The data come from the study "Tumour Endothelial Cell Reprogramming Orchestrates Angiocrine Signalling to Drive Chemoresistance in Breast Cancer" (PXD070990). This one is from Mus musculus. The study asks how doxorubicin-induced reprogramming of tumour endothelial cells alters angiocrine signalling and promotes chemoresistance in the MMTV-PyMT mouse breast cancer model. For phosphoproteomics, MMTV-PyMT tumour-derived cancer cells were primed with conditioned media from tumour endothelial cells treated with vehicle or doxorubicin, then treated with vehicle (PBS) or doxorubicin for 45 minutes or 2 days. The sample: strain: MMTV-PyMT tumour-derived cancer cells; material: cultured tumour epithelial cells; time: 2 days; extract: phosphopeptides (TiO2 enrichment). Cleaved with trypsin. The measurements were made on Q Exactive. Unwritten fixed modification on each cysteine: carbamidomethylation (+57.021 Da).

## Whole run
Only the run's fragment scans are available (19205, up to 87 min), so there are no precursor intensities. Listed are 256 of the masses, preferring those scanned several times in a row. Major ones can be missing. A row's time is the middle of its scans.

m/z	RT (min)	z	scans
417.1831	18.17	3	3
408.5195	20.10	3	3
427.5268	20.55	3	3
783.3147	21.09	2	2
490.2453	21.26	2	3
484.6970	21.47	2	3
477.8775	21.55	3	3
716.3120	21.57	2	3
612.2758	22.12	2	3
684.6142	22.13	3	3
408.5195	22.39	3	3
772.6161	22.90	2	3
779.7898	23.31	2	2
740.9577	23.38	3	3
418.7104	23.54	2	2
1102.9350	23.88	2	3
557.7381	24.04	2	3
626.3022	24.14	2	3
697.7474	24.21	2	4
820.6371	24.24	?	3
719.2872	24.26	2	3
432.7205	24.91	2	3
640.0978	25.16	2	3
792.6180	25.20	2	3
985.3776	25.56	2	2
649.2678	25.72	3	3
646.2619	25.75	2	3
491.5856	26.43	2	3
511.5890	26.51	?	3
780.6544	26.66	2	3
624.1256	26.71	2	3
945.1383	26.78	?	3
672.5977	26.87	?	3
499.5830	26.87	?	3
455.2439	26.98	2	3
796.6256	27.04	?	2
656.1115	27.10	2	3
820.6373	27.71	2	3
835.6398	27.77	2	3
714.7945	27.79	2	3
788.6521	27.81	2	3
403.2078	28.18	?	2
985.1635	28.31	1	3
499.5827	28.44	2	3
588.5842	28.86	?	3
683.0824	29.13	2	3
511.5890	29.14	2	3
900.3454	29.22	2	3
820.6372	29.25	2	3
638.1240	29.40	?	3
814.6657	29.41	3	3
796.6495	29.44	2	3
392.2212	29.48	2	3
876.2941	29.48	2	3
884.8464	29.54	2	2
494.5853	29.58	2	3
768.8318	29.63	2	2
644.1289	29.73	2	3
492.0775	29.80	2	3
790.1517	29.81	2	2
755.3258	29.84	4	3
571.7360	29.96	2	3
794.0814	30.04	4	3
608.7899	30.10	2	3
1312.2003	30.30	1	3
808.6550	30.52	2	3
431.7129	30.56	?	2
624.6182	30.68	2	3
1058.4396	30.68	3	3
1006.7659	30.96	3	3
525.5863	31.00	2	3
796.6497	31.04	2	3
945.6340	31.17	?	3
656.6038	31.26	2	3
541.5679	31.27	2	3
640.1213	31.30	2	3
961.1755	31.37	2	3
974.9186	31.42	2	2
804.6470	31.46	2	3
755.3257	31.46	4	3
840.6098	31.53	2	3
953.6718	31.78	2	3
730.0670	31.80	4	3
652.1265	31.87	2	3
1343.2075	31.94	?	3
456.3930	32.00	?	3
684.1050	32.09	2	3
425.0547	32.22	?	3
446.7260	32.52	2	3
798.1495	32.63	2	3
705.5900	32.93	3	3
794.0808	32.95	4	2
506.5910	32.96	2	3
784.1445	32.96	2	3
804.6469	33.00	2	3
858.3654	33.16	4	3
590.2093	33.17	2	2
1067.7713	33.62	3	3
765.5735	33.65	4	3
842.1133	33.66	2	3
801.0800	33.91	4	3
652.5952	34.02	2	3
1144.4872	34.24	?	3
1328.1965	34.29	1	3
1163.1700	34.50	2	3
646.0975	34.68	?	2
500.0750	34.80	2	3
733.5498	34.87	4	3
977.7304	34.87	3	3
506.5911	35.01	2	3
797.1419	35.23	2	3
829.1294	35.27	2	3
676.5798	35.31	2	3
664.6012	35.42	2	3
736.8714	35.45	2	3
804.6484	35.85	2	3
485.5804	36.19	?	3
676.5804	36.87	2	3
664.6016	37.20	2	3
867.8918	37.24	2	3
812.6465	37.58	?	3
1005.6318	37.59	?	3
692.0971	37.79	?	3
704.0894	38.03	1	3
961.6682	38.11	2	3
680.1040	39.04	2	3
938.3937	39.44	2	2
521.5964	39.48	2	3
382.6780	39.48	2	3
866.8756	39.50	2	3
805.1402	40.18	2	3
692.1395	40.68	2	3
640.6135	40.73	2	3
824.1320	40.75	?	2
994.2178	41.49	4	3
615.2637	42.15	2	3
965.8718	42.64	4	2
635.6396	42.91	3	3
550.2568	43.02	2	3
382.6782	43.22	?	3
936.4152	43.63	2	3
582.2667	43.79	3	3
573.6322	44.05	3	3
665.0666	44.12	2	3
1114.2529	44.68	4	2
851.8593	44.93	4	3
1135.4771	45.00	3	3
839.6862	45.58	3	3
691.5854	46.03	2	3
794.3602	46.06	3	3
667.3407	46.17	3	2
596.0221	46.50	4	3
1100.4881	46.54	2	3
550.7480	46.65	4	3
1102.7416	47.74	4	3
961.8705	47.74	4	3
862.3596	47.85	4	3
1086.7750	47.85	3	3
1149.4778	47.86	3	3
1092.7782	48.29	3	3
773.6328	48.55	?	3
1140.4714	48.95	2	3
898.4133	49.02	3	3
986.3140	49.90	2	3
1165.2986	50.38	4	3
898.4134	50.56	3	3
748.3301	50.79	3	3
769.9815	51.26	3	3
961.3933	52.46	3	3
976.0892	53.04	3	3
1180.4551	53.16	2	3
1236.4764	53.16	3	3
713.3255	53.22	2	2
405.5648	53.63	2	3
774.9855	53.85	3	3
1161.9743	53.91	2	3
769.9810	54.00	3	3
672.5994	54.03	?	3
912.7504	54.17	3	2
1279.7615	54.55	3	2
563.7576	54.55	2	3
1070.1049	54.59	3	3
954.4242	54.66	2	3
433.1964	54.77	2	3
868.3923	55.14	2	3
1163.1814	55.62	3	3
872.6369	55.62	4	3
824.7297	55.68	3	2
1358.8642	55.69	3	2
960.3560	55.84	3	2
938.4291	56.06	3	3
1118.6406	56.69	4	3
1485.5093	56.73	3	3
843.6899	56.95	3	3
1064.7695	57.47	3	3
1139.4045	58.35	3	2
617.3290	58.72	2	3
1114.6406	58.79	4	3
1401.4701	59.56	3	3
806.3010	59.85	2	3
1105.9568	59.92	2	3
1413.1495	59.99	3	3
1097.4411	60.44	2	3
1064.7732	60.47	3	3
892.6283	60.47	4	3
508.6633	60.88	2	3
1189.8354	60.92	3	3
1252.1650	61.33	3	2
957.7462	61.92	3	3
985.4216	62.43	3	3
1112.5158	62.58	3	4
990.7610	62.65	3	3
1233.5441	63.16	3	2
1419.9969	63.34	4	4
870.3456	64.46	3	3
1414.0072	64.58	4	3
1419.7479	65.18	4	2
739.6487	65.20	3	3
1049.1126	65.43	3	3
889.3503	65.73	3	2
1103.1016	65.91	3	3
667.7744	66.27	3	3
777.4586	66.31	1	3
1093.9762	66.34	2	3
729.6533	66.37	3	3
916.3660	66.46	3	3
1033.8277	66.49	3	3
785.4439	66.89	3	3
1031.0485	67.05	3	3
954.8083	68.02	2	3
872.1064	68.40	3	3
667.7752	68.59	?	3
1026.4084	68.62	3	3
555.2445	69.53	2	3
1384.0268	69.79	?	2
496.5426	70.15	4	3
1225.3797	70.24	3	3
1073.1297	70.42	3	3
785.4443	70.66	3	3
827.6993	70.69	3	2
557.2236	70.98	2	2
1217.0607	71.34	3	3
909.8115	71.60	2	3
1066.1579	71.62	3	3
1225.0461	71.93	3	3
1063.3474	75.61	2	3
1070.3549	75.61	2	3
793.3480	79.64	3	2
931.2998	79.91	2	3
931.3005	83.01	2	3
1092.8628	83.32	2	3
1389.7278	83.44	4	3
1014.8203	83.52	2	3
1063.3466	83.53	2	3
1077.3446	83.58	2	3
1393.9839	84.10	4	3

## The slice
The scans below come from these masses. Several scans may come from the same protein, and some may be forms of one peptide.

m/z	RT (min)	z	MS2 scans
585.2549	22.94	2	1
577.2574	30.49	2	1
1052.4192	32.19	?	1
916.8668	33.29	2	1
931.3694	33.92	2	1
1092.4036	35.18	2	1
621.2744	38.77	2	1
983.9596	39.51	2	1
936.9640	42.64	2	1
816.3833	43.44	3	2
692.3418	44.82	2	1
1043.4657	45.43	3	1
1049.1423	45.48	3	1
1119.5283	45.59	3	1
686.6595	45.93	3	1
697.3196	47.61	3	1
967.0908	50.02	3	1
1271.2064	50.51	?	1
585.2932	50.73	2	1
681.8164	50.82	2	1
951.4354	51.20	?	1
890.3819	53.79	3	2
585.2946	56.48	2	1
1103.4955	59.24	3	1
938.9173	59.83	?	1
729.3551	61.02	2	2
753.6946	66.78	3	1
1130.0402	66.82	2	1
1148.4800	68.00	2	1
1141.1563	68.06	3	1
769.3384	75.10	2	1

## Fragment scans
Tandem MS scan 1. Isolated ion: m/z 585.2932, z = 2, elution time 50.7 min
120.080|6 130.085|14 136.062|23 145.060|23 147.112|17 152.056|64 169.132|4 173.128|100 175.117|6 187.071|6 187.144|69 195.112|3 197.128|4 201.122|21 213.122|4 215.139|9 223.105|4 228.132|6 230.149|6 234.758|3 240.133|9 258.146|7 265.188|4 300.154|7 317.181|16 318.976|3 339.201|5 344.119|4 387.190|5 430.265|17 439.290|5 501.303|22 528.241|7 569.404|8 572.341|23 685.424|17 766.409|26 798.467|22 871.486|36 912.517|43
Candidate: SLGEIAALTS(ph)K
Est. probability: 0.80
Alternatives: SLGEIAALT(ph)SK - 0.20
Positional isomers that this scan does not fully resolve.
Labelled peaks (first sequence): a2 173.128, internal LT-CO 187.144, y9-H3PO4 871.486, y6-H3PO4 572.341, y5-H3PO4 501.303, b2 201.122, y4-H3PO4 430.265, y7-H3PO4 685.424, y1 147.112, y3-H3PO4 317.181, y1-NH3 130.085, b3-H2O 240.133, internal LT 215.139, y4 528.241, internal LGE 300.154, b3 258.146, internal GE 187.071, a3 230.149, b4 387.190, internal LT-H2O 197.128

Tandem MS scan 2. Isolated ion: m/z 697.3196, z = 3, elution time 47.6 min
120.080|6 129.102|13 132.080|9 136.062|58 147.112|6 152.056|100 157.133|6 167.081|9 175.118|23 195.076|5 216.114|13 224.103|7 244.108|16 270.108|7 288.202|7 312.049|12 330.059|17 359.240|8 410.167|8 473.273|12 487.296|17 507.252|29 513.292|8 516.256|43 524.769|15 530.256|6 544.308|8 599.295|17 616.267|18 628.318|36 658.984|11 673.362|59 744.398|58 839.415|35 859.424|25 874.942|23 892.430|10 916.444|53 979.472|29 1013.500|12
Candidate: GWLRDPNAS(ph)PGDAGEQAIR
Est. probability: 0.99
Labelled peaks: y6 673.362, y7 744.398, y9 916.444, b5 628.318, b7 839.415, y10²⁺ 507.252, b9-H3PO4 979.472, y8 859.424, y17-H3PO4²⁺ 874.942, y1 175.118, b11²⁺ 616.267, y4 487.296, b2 244.108, a2 216.114, y10 1013.500, y3 359.240, b4 513.292, internal PGD 270.108, y2 288.202

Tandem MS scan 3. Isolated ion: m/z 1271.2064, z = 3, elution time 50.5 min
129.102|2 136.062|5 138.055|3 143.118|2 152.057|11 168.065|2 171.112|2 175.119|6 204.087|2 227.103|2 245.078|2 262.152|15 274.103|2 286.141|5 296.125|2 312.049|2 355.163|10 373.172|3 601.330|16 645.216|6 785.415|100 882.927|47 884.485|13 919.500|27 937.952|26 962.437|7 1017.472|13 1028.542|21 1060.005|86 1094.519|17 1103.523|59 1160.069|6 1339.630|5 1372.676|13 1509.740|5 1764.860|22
Candidate: VADSSSFDEDSS(ph)DALSPEQPASHESQGSVPSPLESR
Est. probability: 0.25
Alternatives: VADSSSFDEDS(ph)SDALSPEQPASHESQGSVPSPLESR - 0.25; VADSSS(ph)FDEDSSDALSPEQPASHESQGSVPSPLESR - 0.20; VADSS(ph)SFDEDSSDALSPEQPASHESQGSVPSPLESR - 0.10; something else - 0.20
Positional isomers that this scan does not fully resolve.
Labelled peaks (first sequence): y7 785.415, y20²⁺ 1060.005, y21²⁺ 1103.523, y17²⁺ 882.927, y18-H2O²⁺ 937.952, y17 1764.860, y10 1028.542, y21-H2O²⁺ 1094.519, y5 601.330, y2 262.152, y13 1372.676, y8 884.485, b4-H2O 355.163, y22²⁺ 1160.069, y1 175.119, y14 1509.740, b3 286.141, b4 373.172, a2 143.118, b2 171.112, internal PE 227.103, internal DE 245.078, internal ADS 274.103

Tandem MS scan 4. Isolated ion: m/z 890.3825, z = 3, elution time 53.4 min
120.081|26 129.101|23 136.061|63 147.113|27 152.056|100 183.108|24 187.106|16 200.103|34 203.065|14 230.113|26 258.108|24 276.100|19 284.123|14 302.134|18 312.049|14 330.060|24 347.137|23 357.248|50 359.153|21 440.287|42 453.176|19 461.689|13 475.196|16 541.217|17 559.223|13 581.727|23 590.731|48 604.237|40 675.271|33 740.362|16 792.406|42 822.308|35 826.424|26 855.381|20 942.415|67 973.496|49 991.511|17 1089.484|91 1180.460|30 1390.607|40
Candidate: AQM(ox)QEAM(ox)TQEVSDVFSDTTT(ph)PIK
Est. probability: 0.95
Labelled peaks: y9 1089.484, y8 942.415, y3 357.248, y4-H3PO4 440.287, b5 604.237, y12 1390.607, b7 822.308, b2 200.103, b6 675.271, b10 1180.460, y1 147.113, Imm-F 120.081, internal TQ 230.113, internal QE 258.108, y1-H2O 129.101, b3 347.137, internal TQE 359.153, y7 855.381, internal QM(ox) 276.100, internal VSD 302.134, y9-H3PO4 991.511, y6 740.362, internal VS 187.106, b4 475.196, internal SD 203.065, internal VSD-H2O 284.123

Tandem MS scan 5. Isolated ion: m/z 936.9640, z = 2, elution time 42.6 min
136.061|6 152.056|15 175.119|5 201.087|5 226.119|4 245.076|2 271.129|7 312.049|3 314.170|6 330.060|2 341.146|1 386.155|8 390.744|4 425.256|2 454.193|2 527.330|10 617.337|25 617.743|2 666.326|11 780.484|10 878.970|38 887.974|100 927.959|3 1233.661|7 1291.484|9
Candidate: EALVEPASES(ph)PRPALAR
Est. probability: 0.90
Labelled peaks: precursor-H3PO4²⁺ 887.974, y12-H3PO4²⁺ 617.337, y12²⁺ 666.326, y7 780.484, y5 527.330, y12-H3PO4 1233.661, b3 314.170, b2 201.087, y1 175.119, precursor-H2O²⁺ 927.959, y8-H3PO4²⁺ 425.256

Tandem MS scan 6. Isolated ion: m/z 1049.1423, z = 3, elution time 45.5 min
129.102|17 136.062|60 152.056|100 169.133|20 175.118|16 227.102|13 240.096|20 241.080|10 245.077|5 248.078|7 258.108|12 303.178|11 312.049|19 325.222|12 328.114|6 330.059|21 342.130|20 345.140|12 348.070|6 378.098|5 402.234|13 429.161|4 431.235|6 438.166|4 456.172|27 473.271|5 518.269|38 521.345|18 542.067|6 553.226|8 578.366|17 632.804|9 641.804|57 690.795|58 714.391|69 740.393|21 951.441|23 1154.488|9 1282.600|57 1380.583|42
Candidate: QSEQPVKPVGPVM(ox)DDAAPEDSAS(ph)PVSQQR
Est. probability: 0.80
Alternatives: QSEQPVKPVGPVM(ox)DDAAPEDS(ph)ASPVSQQR - 0.10
Positional isomers that this scan does not fully resolve.
Labelled peaks (first sequence): y6 714.391, y12²⁺ 690.795, y12-H3PO4²⁺ 641.804, y12-H3PO4 1282.600, y12 1380.583, y4 518.269, b4-NH3 456.172, internal PED 342.130, internal EQ-H2O 240.096, internal PVKPV 521.345, internal PVKPVG 578.366, y1 175.118, internal PE 227.102, internal EQ 258.108, b3 345.140, internal PVK 325.222, y2 303.178, y10 1154.488, b5-NH3 553.226, y3 431.235, b3-NH3 328.114, internal M(ox)DD 378.098, internal ED 245.077, internal PEDS 429.161

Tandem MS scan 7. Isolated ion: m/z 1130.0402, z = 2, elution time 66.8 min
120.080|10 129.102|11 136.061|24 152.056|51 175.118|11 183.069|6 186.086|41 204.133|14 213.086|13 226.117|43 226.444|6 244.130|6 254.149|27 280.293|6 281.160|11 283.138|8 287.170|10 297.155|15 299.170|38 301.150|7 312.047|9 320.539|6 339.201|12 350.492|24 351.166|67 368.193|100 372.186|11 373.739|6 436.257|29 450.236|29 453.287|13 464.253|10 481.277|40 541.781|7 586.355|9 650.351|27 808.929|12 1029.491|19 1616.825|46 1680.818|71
Candidate: NAIS(ph)LPQLNQATYDSLVM(ox)GK
Est. probability: 0.90
Labelled peaks: b4-H3PO4 368.193, y15 1680.818, y3 351.166, y15-CH4SO 1616.825, internal PQ 226.117, b2 186.086, b5-H3PO4 481.277, b3 299.170, y4 450.236, y6 650.351, y9 1029.491, y2 204.133, internal LPQ 339.201, y1-H2O 129.102, b3-H2O 281.160, y3-CH4SO 287.170, y6-CH4SO 586.355, internal QAT-H2O 283.138, internal QAT 301.150

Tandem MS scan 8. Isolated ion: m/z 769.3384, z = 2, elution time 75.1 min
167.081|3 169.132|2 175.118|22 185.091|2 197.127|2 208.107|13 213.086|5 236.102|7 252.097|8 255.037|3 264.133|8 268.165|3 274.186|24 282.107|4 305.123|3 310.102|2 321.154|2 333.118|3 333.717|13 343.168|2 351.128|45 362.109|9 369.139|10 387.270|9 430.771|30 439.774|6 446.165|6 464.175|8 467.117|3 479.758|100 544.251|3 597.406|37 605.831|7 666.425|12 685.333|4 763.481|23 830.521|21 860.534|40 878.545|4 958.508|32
Candidate: (ac)-ASS(ph)PDPPS(ph)PLLVR
Est. probability: 0.65
Alternatives: (ac)-AS(ph)SPDPPS(ph)PLLVR - 0.30
Positional isomers that this scan does not fully resolve.
Labelled peaks (first sequence): y8²⁺ 479.758, y8-H3PO4 860.534, y5 597.406, y8 958.508, y8-H3PO4²⁺ 430.771, y2 274.186, y7-H3PO4 763.481, y1 175.118, y6-H3PO4²⁺ 333.717, y6-H3PO4 666.425, y3 387.270, internal PPS(ph) 362.109, internal PD 213.086, internal PPS(ph)PLL 685.333, internal SS(ph)PD 467.117, internal SS(ph) 255.037, internal PD-CO 185.091

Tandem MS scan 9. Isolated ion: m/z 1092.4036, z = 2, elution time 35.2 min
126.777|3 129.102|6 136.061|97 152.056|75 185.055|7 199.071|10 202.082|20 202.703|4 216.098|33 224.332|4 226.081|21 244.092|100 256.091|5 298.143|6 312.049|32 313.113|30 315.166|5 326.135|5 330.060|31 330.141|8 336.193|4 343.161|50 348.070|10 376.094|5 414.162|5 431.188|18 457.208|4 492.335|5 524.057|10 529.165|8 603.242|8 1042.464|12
Candidate: NEVNGTS(ph)EDIKSEGDTQS(ph)N
Est. probability: 0.35
Alternatives: NEVNGTSEDIKS(ph)EGDTQS(ph)N - 0.30; NEVNGT(ph)SEDIKSEGDTQS(ph)N - 0.20; something else - 0.15
Positional isomers that this scan does not fully resolve.
Labelled peaks (first sequence): b2 244.092, b3 343.161, a2 216.098, b2-H2O 226.081, y2-H3PO4 202.082, y4-H3PO4 431.188, y6-H3PO4 603.242, y3-H3PO4 330.141, y4 529.165, b3-NH3 326.135, a3 315.166, b4 457.208

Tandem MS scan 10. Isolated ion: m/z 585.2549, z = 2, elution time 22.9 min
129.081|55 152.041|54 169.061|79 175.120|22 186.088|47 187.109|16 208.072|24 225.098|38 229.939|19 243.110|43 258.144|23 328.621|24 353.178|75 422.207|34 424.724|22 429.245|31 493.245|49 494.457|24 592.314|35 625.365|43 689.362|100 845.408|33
Candidate: GQGAS(ph)PVAM(ox)QK
Est. probability: 0.99
Labelled peaks: y6 689.362, b2-NH3 169.061, y4 493.245, b2 186.088, y6-CH4SO 625.365, b3 243.110, b3-H2O 225.098, y5 592.314, y3 422.207, y4-CH4SO 429.245, y2-NH3 258.144

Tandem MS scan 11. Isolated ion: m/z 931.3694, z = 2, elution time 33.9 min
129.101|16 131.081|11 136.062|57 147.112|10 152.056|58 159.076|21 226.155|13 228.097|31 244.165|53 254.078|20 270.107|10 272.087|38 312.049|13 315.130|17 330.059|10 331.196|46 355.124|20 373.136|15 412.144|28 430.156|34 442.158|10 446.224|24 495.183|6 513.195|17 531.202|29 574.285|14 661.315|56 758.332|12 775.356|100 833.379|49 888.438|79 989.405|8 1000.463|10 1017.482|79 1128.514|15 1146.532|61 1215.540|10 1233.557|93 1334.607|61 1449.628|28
Candidate: SAS(ph)SDTSEELNSQDSPK
Est. probability: 0.85
Alternatives: SASS(ph)DTSEELNSQDSPK - 0.10
Positional isomers that this scan does not fully resolve.
Labelled peaks (first sequence): y7 775.356, y11 1233.557, y9 1017.482, y8 888.438, y10 1146.532, y12 1334.607, y6 661.315, y2 244.165, y3 331.196, b5-H3PO4 430.156, b3-H3PO4 228.097, b6-H3PO4 531.202, y13 1449.628, y4 446.224, b2 159.076, b4-H3PO4 315.130, y1-H2O 129.101, y10-H2O 1128.514, y5 574.285, y2-H2O 226.155, y7-NH3 758.332, a2 131.081, y11-H2O 1215.540, y9-NH3 1000.463, y1 147.112, b10-H3PO4 989.405

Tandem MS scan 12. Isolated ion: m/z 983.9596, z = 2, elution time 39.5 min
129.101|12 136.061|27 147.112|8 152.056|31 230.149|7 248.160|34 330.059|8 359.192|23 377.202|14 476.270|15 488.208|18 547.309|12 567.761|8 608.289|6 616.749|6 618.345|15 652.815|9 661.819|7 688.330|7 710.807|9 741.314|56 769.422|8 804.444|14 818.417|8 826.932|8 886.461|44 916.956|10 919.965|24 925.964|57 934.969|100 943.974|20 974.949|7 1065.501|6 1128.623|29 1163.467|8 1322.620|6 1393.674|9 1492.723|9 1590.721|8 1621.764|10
Candidate: SEDRPSS(ph)PQVSVAAVETK
Est. probability: 0.80
Alternatives: SEDRPS(ph)SPQVSVAAVETK - 0.20
Positional isomers that this scan does not fully resolve.
Labelled peaks (first sequence): precursor-H3PO4²⁺ 934.969, b7-H3PO4 741.314, y2 248.160, y11 1128.623, y3-H2O 359.192, b4 488.208, y6 618.345, y4 476.270, y3 377.202, y8 804.444, y5 547.309, y1-H2O 129.101, b16-H3PO4 1621.764, b13²⁺ 710.807, b15-H3PO4 1492.723, b14-H3PO4 1393.674, b10 1163.467, y1 147.112, y16-H3PO4²⁺ 826.932, y15-H3PO4²⁺ 769.422, b15 1590.721, b13-H3PO4²⁺ 661.819, precursor-H2O²⁺ 974.949, y2-H2O 230.149, b13-H3PO4 1322.620, b10-H3PO4 1065.501, b11-H2O²⁺ 616.749

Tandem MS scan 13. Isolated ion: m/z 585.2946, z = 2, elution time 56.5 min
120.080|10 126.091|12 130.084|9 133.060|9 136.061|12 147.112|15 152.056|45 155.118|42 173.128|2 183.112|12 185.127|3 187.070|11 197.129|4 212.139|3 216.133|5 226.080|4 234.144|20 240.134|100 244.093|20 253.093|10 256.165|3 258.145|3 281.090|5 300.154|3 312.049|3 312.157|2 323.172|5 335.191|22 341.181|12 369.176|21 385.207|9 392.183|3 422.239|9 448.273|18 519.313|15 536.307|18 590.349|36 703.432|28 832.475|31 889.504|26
Candidate: S(ph)LGEIAALTSK
Est. probability: 0.99
Labelled peaks: b3-H3PO4 240.134, y6 590.349, y8 832.475, y7 703.432, y9 889.504, y3 335.191, b4-H3PO4 369.176, y2 234.144, y4 448.273, precursor-H3PO4²⁺ 536.307, y1 147.112, y5 519.313, b2-H3PO4 183.112, internal GE 187.070, a2 253.093, internal EIAA 385.207, y1-NH3 130.084, b2 281.090, y2-H2O 216.133, internal IAA 256.165, internal LGE 300.154, internal IA 185.127

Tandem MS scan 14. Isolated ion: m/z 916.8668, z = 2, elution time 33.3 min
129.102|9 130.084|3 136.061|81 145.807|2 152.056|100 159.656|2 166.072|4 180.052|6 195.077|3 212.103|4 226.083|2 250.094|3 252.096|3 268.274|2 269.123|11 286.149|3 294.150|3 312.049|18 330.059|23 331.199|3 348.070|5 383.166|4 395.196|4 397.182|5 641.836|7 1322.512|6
Candidate: NPGNQAAY(ph)EHFETM(ox)K
Est. probability: 0.85
Alternatives: something else - 0.15
Labelled peaks: b3 269.123, y1-H2O 129.102, y10 1322.512, b4 383.166, b2 212.103, y3 395.196, y3-CH4SO 331.199, b2-NH3 195.077, b3-NH3 252.096, y1-NH3 130.084, y2 294.150

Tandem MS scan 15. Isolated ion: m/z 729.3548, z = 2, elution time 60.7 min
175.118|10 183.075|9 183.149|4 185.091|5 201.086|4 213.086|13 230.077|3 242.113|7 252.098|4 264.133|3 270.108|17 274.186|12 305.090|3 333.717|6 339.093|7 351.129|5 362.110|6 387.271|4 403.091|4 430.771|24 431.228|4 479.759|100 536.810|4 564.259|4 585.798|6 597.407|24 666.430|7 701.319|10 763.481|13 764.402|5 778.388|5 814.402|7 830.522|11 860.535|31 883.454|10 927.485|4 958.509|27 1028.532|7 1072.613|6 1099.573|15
Candidate: (ac)-ASSPDPPS(ph)PLLVR
Est. probability: 0.99
Labelled peaks: y8²⁺ 479.759, y8-H3PO4 860.535, y8 958.509, y8-H3PO4²⁺ 430.771, y5 597.407, b3-H2O 270.108, internal PD 213.086, y7-H3PO4 763.481, y2 274.186, y1 175.118, b2-H2O 183.075, y6-H3PO4 666.430, y10-H3PO4 1072.613, y10²⁺ 585.798, y6-H3PO4²⁺ 333.717, internal PPS(ph) 362.110, internal SP 185.091, y6 764.402, b2 201.086, y10-H3PO4²⁺ 536.810, y3 387.271, y7²⁺ 431.228

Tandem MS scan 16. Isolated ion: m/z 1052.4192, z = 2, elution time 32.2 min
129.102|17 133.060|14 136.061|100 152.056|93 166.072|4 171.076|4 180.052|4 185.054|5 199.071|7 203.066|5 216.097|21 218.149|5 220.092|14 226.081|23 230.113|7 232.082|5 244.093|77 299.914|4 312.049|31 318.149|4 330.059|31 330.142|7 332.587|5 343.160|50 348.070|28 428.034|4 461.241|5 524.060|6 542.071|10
Candidate: NEVNGTSEDIKS(ph)EGDTQSN
Est. probability: 0.25
Alternatives: NEVNGTS(ph)EDIKSEGDTQSN - 0.20; NEVNGT(ph)SEDIKSEGDTQSN - 0.05; NEVNGTSEDIKSEGDT(ph)QSN - 0.05; something else - 0.45
Positional isomers that this scan does not fully resolve.
Labelled peaks (first sequence): b2 244.093, b3 343.160, b2-H2O 226.081, a2 216.097, y1 133.060, y2 220.092, y3-H2O 330.142, y2-NH3 203.066

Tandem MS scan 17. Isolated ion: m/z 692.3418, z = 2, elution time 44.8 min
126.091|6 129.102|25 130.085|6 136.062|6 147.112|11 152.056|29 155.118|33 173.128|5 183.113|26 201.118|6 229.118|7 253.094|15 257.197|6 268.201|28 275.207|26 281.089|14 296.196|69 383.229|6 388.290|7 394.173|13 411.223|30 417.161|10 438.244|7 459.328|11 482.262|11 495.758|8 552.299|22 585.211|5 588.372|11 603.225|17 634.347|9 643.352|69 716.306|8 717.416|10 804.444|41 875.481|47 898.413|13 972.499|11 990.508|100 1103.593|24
Candidate: S(ph)LLDASEEAIKK
Est. probability: 0.99
Labelled peaks: y9 990.508, b3-H3PO4 296.196, precursor-H3PO4²⁺ 643.352, y8 875.481, y7 804.444, b4-H3PO4 411.223, y2 275.207, b2-H3PO4 183.113, y1-H2O 129.102, y10 1103.593, y10²⁺ 552.299, a2 253.094, b2 281.089, b9-H3PO4 898.413, b3 394.173, b5-H3PO4 482.262, y1 147.112, y4 459.328, y9-H2O 972.499, y5 588.372, y6 717.416, internal ASEE 417.161, y9²⁺ 495.758, y8²⁺ 438.244, internal LD 229.118, y3 388.290, y1-NH3 130.085, y2-H2O 257.197

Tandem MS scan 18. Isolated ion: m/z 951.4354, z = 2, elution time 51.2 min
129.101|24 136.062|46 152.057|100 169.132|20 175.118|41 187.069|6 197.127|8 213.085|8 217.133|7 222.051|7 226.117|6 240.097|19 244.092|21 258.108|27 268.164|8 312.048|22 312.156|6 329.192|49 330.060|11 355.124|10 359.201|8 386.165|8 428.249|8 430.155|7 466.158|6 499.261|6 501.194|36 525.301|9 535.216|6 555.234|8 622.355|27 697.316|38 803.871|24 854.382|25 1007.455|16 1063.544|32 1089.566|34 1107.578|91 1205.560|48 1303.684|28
Candidate: AGEQDPVPTPAELTS(ph)PGR
Est. probability: 0.85
Alternatives: AGEQDPVPTPAELT(ph)SPGR - 0.05
Positional isomers that this scan does not fully resolve.
Labelled peaks (first sequence): y11-H3PO4 1107.578, y3 329.192, y11 1205.560, y1 175.118, b7 697.316, b5 501.194, y13-H3PO4 1303.684, b3 258.108, internal QD 244.092, internal PV-CO 169.132, b3-H2O 240.097, y9 1007.455, internal DP 213.085, internal PV 197.127, b4 386.165, internal GEQD 430.155, internal DPV 312.156, y5-H3PO4 499.261, internal GE 187.069

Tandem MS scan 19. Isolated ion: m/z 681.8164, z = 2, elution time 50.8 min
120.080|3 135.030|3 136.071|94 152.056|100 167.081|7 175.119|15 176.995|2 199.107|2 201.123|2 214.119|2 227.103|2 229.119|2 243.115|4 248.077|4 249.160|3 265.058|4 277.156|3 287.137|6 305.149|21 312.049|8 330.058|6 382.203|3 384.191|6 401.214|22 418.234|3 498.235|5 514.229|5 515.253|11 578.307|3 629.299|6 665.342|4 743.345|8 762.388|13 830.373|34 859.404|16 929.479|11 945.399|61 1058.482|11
Candidate: not identified

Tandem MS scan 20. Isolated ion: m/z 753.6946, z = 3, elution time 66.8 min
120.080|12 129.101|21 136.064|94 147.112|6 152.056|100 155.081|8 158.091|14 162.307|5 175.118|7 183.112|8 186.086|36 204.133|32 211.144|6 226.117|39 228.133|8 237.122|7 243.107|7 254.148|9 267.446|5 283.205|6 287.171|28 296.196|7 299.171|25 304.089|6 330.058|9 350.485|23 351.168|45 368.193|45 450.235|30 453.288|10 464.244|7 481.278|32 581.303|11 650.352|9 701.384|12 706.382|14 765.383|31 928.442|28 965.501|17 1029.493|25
Same neutral mass as scan 7, at another charge and at about the same time. Recurring here: scan 7's b2, b3, y2, y3, y4, y6 and y9.
Candidate: NAIS(ph)LPQLNQATYDSLVM(ox)GK
Est. probability: 0.99
Labelled peaks: y3 351.168, b4-H3PO4 368.193, internal PQ 226.117, b2 186.086, b5-H3PO4 481.278, y2 204.133, y7 765.383, y4 450.235, y8 928.442, y3-CH4SO 287.171, y9 1029.493, b3 299.171, y1-H2O 129.101, a2 158.091, b7-H3PO4 706.382, y7-CH4SO 701.384, internal PQLNQ 581.303, y6 650.352, internal LN 228.133, internal NQ 243.107, internal LP 211.144, y1 147.112

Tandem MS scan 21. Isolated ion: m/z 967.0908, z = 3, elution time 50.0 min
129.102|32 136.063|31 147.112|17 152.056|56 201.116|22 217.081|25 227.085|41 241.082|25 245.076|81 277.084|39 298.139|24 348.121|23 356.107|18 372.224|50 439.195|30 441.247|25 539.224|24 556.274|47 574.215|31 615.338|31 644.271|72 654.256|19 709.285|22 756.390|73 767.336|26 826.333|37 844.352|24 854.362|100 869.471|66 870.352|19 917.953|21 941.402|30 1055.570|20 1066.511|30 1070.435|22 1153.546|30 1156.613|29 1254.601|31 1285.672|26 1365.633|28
Candidate: EAPKEECPEAM(ox)EVETSVISIDS(ph)PQK
Est. probability: 0.99
Labelled peaks: y7 854.362, y7-H3PO4 756.390, internal PKEEC 644.271, y8-H3PO4 869.471, y3 372.224, y5-H3PO4 556.274, internal M(ox)E 277.084, b7-H2O 826.333, y1-H2O 129.102, internal PEAM(ox)E 574.215, y11 1254.601, y9 1066.511, b8 941.402, y10 1153.546, y11-H3PO4 1156.613, y12-H2O 1365.633, y12-H3PO4 1285.672, y6 767.336, y4-H3PO4 441.247, b3 298.139, b7 844.352, y4 539.224, internal EAM(ox) 348.121, b9 1070.435, b12²⁺ 709.285, y10-H3PO4 1055.570, y5 654.256, y1 147.112

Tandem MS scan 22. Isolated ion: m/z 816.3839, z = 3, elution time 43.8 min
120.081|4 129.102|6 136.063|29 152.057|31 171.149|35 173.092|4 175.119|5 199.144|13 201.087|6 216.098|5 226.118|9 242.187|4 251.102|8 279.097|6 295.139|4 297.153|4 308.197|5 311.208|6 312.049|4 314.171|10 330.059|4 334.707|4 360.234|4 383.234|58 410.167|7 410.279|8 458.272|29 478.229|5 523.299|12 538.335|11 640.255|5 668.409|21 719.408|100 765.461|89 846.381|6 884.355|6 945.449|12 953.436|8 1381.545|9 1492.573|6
Candidate: AETTEKDAVTEDS(ph)PQPPLPSVR
Est. probability: 0.85
Alternatives: something else - 0.15
Labelled peaks: y7 765.461, y7²⁺ 383.234, y4 458.272, y6 668.409, b9 945.449, b8 846.381, b2 201.087, y1 175.119, internal PPL 308.197, y6²⁺ 334.707, a2 173.092

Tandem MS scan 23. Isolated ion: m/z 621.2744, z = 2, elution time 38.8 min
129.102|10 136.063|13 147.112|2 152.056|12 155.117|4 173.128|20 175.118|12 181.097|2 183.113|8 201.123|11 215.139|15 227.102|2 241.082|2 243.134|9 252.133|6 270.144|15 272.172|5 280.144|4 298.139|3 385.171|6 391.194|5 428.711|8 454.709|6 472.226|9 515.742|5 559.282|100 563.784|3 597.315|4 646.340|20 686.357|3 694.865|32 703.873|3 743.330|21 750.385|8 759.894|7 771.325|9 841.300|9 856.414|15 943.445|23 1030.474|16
Candidate: LSSLS(ph)DPASER
Est. probability: 0.99
Labelled peaks: y5 559.282, y9-H3PO4 943.445, y7-H3PO4 743.330, a2 173.128, y10-H3PO4 1030.474, y8-H3PO4 856.414, b3-H2O 270.144, y1 175.118, b2 201.123, y7 841.300, y9-H3PO4²⁺ 472.226, y8-H3PO4²⁺ 428.711, b2-H2O 183.113, internal PASE 385.171, y3 391.194, y10-H3PO4²⁺ 515.742, y5²⁺ 280.144

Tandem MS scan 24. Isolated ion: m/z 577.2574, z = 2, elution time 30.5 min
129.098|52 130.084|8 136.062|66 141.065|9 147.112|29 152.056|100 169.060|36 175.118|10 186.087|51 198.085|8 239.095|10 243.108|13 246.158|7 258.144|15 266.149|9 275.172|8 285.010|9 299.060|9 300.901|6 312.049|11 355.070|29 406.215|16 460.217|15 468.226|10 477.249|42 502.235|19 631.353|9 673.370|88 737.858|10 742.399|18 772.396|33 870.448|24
Against scan 10, the neutral mass is about 16.00 Da lighter. Recurring here: that scan's b2 and b3. Moved by the same mass: scan 10's y3 to 406.215, y4 to 477.249, y6 to 673.370.
Candidate: GQGAS(ph)PVAMQK
Est. probability: 0.99
Labelled peaks: y6 673.370, b2 186.087, y4 477.249, b2-NH3 169.060, y1 147.112, y9-H3PO4 870.448, y7-H3PO4 742.399, y3 406.215, y2-NH3 258.144, y4-NH3 460.217, b3 243.108, y2 275.172, y1-NH3 130.084

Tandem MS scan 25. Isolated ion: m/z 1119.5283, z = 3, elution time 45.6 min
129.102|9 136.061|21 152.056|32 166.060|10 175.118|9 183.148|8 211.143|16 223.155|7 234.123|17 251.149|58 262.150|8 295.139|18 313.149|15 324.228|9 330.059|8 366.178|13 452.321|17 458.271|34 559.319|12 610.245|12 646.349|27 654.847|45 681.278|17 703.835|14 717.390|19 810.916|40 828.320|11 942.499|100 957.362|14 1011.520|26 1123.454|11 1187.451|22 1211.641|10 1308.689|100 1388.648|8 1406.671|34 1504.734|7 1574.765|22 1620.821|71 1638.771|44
Candidate: LHDDEAM(ox)ETEKPLLPSQPTVS(ph)PQASTPVSR
Est. probability: 0.98
Labelled peaks: y13-H3PO4 1308.689, y9 942.499, y16-H3PO4 1620.821, b2 251.149, y13-H3PO4²⁺ 654.847, b14 1638.771, y16-H3PO4²⁺ 810.916, y4 458.271, y13 1406.671, y6 646.349, y10-H3PO4 1011.520, b10 1187.451, b14-CH4SO 1574.765, y7 717.390, internal PSQ-H2O 295.139, b6 681.278, internal KPLL 452.321, internal PL 211.143, internal PSQ 313.149, y13²⁺ 703.835, b8 957.362, b3 366.178, y5 559.319, b5 610.245, b7 828.320, b10-CH4SO 1123.454, y12-H3PO4 1211.641, internal PLL 324.228, y1 175.118, internal PL-CO 183.148, y13-H2O 1388.648, y2 262.150, a2 223.155, y28-H3PO4²⁺ 1504.734

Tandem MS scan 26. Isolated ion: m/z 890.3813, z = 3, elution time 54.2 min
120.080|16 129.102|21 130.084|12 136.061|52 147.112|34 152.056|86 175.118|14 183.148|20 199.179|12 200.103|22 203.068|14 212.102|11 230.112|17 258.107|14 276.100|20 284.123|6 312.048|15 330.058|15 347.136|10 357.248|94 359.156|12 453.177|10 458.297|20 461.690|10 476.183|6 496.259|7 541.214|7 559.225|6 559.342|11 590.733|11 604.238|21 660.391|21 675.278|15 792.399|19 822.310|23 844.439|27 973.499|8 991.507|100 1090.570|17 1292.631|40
The same precursor as scan 4. A modification may sit on another residue here, which would move the fragments between the two sites. The peaks in common include scan 4's b2, b3, b5, b6, b7, y1 and y3.
Candidate: AQM(ox)QEAM(ox)TQEVSDVFS(ph)DTTTPIK
Est. probability: 0.99
Labelled peaks: y9-H3PO4 991.507, y3 357.248, y12-H3PO4 1292.631, y1 147.112, y8-H3PO4 844.439, b7 822.310, b2 200.103, y6 660.391, b5 604.238, y1-H2O 129.102, y4 458.297, internal QM(ox) 276.100, y10-H3PO4 1090.570, internal TQ 230.112, Imm-F 120.080, b6 675.278, internal QE 258.107, internal TQE 359.156, y1-NH3 130.084, y5 559.342, internal TQ-H2O 212.102, b3 347.136, y9-H3PO4²⁺ 496.259

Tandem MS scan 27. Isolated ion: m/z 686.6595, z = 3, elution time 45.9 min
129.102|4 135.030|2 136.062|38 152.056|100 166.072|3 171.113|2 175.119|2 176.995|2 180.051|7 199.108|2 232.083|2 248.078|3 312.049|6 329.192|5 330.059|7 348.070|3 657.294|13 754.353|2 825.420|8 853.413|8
Compared with scan 18, the neutral mass is about 156.10 Da heavier. Shared peaks include scan 18's y1 and y3. Moved by the same mass: that scan's b5 to 657.294 (b6 here), b7 to 853.413 (b8 here).
Candidate: RAGEQDPVPTPAELTS(ph)PGR
Est. probability: 0.65
Alternatives: RAGEQDPVPT(ph)PAELTSPGR - 0.20; RAGEQDPVPTPAELT(ph)SPGR - 0.10
Positional isomers that this scan does not fully resolve.
Labelled peaks (first sequence): b6 657.294, b8 853.413, a8 825.420, y3 329.192, b7 754.353, y1 175.119

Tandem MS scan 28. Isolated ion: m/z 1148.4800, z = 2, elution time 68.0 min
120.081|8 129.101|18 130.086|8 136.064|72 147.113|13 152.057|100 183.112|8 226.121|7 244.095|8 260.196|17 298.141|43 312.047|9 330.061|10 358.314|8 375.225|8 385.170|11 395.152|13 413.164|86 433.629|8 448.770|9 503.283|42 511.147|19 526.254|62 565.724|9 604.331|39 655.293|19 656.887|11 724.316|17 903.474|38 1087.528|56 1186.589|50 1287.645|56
Candidate: S(ph)LDDLESATVS(ph)DGELTGADLK
Est. probability: 0.99
Labelled peaks: b4-H3PO4 413.164, b5-H3PO4 526.254, y11-H3PO4 1087.528, y13-H3PO4 1287.645, y12-H3PO4 1186.589, b3-H3PO4 298.141, y5 503.283, y6 604.331, y9 903.474, b4 511.147, b6-H3PO4 655.293, y1-H2O 129.101, y2 260.196, y1 147.113, internal GAD 244.095, y3 375.225, y1-NH3 130.086, b2-H3PO4 183.112

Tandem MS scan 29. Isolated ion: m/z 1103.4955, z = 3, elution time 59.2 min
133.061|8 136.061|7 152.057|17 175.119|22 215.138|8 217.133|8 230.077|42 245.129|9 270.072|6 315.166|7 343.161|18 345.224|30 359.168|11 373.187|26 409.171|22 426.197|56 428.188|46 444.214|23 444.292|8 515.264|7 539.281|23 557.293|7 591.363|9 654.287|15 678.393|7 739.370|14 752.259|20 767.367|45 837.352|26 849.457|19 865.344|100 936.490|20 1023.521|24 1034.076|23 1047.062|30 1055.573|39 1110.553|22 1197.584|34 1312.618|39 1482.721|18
Candidate: RSDS(ph)PEIPFQAATGSSDGLDSSSSGNSFVGLR
Est. probability: 0.95
Labelled peaks: b7 865.344, b4-H3PO4 428.188, b7-H3PO4 767.367, y13 1312.618, y12 1197.584, y3 345.224, internal PFQ 373.187, a7 837.352, y10 1023.521, y11 1110.553, y1 175.119, b6 752.259, y9 936.490, y8 849.457, y15 1482.721, b6-H3PO4 654.287, b3 359.168, internal PF 245.129, y5 591.363, internal PF-CO 217.133, y4 444.292, y6 678.393, internal PFQAA 515.264

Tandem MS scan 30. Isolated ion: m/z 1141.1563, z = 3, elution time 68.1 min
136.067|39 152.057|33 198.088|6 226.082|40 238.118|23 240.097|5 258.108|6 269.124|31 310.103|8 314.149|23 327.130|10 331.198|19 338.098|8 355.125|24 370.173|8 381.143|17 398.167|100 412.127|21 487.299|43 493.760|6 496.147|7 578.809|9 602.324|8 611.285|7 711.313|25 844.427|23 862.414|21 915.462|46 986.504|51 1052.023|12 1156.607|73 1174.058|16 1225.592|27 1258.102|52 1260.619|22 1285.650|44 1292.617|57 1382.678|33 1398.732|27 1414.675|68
Candidate: AS(ph)QEPFS(ph)PAEDVM(ox)ETDLLEGLAANQDRPSK
Est. probability: 0.99
Labelled peaks: b4-H3PO4 398.167, y11 1156.607, y26-H3PO4²⁺ 1414.675, y24-H3PO4²⁺ 1292.617, y23²⁺ 1258.102, y9 986.504, y8 915.462, y12 1285.650, y4 487.299, b3-H3PO4 269.124, y13 1398.732, y7 844.427, internal PFS(ph) 412.127, y3 331.198, y21²⁺ 1174.058, y19²⁺ 1052.023, y11²⁺ 578.809, y5 602.324, b4 496.147, internal QE 258.108, y9²⁺ 493.760, internal QE-H2O 240.097

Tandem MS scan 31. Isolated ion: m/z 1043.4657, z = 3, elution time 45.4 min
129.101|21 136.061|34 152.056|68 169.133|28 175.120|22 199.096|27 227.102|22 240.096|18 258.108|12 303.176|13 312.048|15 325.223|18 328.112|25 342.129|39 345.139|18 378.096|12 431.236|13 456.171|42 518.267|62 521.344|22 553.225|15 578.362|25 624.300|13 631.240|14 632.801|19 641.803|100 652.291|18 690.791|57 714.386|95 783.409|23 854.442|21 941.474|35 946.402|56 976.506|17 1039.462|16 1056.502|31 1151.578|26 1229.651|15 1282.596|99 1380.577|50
Candidate: (pyro)-QSEQPVKPVGPVM(ox)DDAAPEDSAS(ph)PVSQQR
Est. probability: 0.99
Labelled peaks: y12-H3PO4²⁺ 641.803, y12-H3PO4 1282.596, y6 714.386, y4 518.267, y12²⁺ 690.791, y12 1380.577, b4 456.171, internal PED 342.129, y9-H3PO4 941.474, y10-H3PO4 1056.502, b3 328.112, internal PVKPVG 578.362, y7-H3PO4 783.409, internal PVKPV 521.344, internal PE 227.102, y1 175.120, y8-H3PO4 854.442, internal EQ-H2O 240.096, b6 652.291, internal SEQ 345.139, internal PVK 325.223, b9 976.506, y9 1039.462, b12 1229.651, b5 553.225, a6 624.300, y3 431.236, y2 303.176, internal M(ox)DD 378.096, internal EQ 258.108

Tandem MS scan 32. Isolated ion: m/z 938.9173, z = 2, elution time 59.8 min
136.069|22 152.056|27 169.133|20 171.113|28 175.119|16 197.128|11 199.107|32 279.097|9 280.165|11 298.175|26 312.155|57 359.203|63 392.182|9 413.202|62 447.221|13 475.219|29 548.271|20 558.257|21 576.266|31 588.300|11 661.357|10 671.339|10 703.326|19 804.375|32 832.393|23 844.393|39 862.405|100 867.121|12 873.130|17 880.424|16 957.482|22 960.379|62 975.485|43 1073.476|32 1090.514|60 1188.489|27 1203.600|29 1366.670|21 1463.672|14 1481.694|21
Candidate: TPVDYIDLPYSSS(ph)PSR
Est. probability: 0.70
Alternatives: TPVDYIDLPYS(ph)SSPSR - 0.15; TPVDYIDLPYSS(ph)SPSR - 0.10
Positional isomers that this scan does not fully resolve.
Labelled peaks (first sequence): y8-H3PO4 862.405, y3 359.203, b4 413.202, y8 960.379, y10-H3PO4 1090.514, internal PVD 312.155, y9-H3PO4 975.485, b2 199.107, b7 804.375, b5 576.266, y11-H3PO4 1203.600, internal PVDY 475.219, a2 171.113, y10 1188.489, b3 298.175, y13-H3PO4 1481.694, y12-H3PO4 1366.670, b5-H2O 558.257, internal PV-CO 169.133, a5 548.271, internal PVDYID 703.326, y1 175.119, b3-H2O 280.165, internal PVDYI 588.300, internal PV 197.128, b6-H2O 671.339, internal DY 279.097, internal DYI 392.182

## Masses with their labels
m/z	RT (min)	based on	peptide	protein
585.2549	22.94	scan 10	GQGAS(ph)PVAM(ox)QK	Vcl
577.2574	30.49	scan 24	GQGAS(ph)PVAMQK	Vcl
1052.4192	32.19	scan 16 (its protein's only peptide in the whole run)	NEVNGTSEDIKS(ph)EGDTQSN (only a guess)	Luc7l3, if the peptide is right (rests on one peptide)
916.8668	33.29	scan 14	NPGNQAAY(ph)EHFETM(ox)K	Vcl
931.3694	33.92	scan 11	SAS(ph)SDTSEELNSQDSPK (site uncertain)	Nherf1
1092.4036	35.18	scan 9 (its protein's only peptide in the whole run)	NEVNGTS(ph)EDIKSEGDTQS(ph)N (only a guess)	Luc7l3, if the peptide is right (rests on one peptide)
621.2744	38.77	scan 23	LSSLS(ph)DPASER	a variant or close relative of Sorbs1
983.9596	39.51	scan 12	SEDRPSS(ph)PQVSVAAVETK (site uncertain)	Tp53bp1
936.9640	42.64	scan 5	EALVEPASES(ph)PRPALAR	Nherf1
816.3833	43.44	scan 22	AETTEKDAVTEDS(ph)PQPPLPSVR	Tp53bp1
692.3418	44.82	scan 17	S(ph)LLDASEEAIKK	Vcl
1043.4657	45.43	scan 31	(pyro)-QSEQPVKPVGPVM(ox)DDAAPEDSAS(ph)PVSQQR	Tp53bp1
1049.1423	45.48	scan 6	QSEQPVKPVGPVM(ox)DDAAPEDSAS(ph)PVSQQR (site uncertain)	Tp53bp1
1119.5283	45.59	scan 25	LHDDEAM(ox)ETEKPLLPSQPTVS(ph)PQASTPVSR	a variant or close relative of Tp53bp1
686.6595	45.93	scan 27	RAGEQDPVPTPAELTS(ph)PGR (site uncertain)	Sorbs1
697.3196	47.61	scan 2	GWLRDPNAS(ph)PGDAGEQAIR	Vcl
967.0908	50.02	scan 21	EAPKEECPEAM(ox)EVETSVISIDS(ph)PQK	Tp53bp1
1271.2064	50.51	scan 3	VADSSSFDEDSS(ph)DALSPEQPASHESQGSVPSPLESR (only a guess)	Mrtfa, if the peptide is right
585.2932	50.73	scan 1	SLGEIAALTS(ph)K (site uncertain)	Vcl
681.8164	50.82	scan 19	unlabelled	-
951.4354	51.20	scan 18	AGEQDPVPTPAELTS(ph)PGR (site uncertain)	Sorbs1
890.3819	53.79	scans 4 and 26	AQM(ox)QEAM(ox)TQEVSDVFS(ph)DTTTPIK	Vcl
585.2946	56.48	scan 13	S(ph)LGEIAALTSK	Vcl
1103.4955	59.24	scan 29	RSDS(ph)PEIPFQAATGSSDGLDSSSSGNSFVGLR	Tp53bp1
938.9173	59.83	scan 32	TPVDYIDLPYSSS(ph)PSR (site uncertain)	Sorbs1
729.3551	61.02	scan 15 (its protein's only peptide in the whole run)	(ac)-ASSPDPPS(ph)PLLVR	Dtx3l (rests on one peptide)
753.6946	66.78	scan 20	NAIS(ph)LPQLNQATYDSLVM(ox)GK	Cdc42ep1
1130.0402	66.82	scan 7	NAIS(ph)LPQLNQATYDSLVM(ox)GK	Cdc42ep1
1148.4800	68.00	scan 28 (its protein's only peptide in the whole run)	S(ph)LDDLESATVS(ph)DGELTGADLK	Rgs12 (rests on one peptide)
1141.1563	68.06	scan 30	AS(ph)QEPFS(ph)PAEDVM(ox)ETDLLEGLAANQDRPSK	Tp53bp1
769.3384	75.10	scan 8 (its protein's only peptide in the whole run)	(ac)-ASS(ph)PDPPS(ph)PLLVR (site uncertain)	Dtx3l (rests on one peptide)

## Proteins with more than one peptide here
- Scans 1, 2, 4, 10, 13, 14, 17, 24 and 26: 6 peptides of Vinculin (Vcl, Q64727). These scans cover residues 282-300, 342-352, 434-444, 585-607, 685-699 and 721-732 of its 1066 residues.
- Scans 5 and 11: 2 peptides of Na(+)/H(+) exchange regulatory cofactor NHE-RF1 (Nherf1, P70441). These scans cover residues 266-299 of its 355 residues.
- Scans 6, 12, 21, 22, 25, 29, 30 and 31: 7 peptides of TP53-binding protein 1 (Tp53bp1, P70399) or of its close relatives.
- Scans 18, 23, 27 and 32: 4 peptides of Sorbin and SH3 domain-containing protein 1 (Sorbs1, Q62417) or of its close relatives.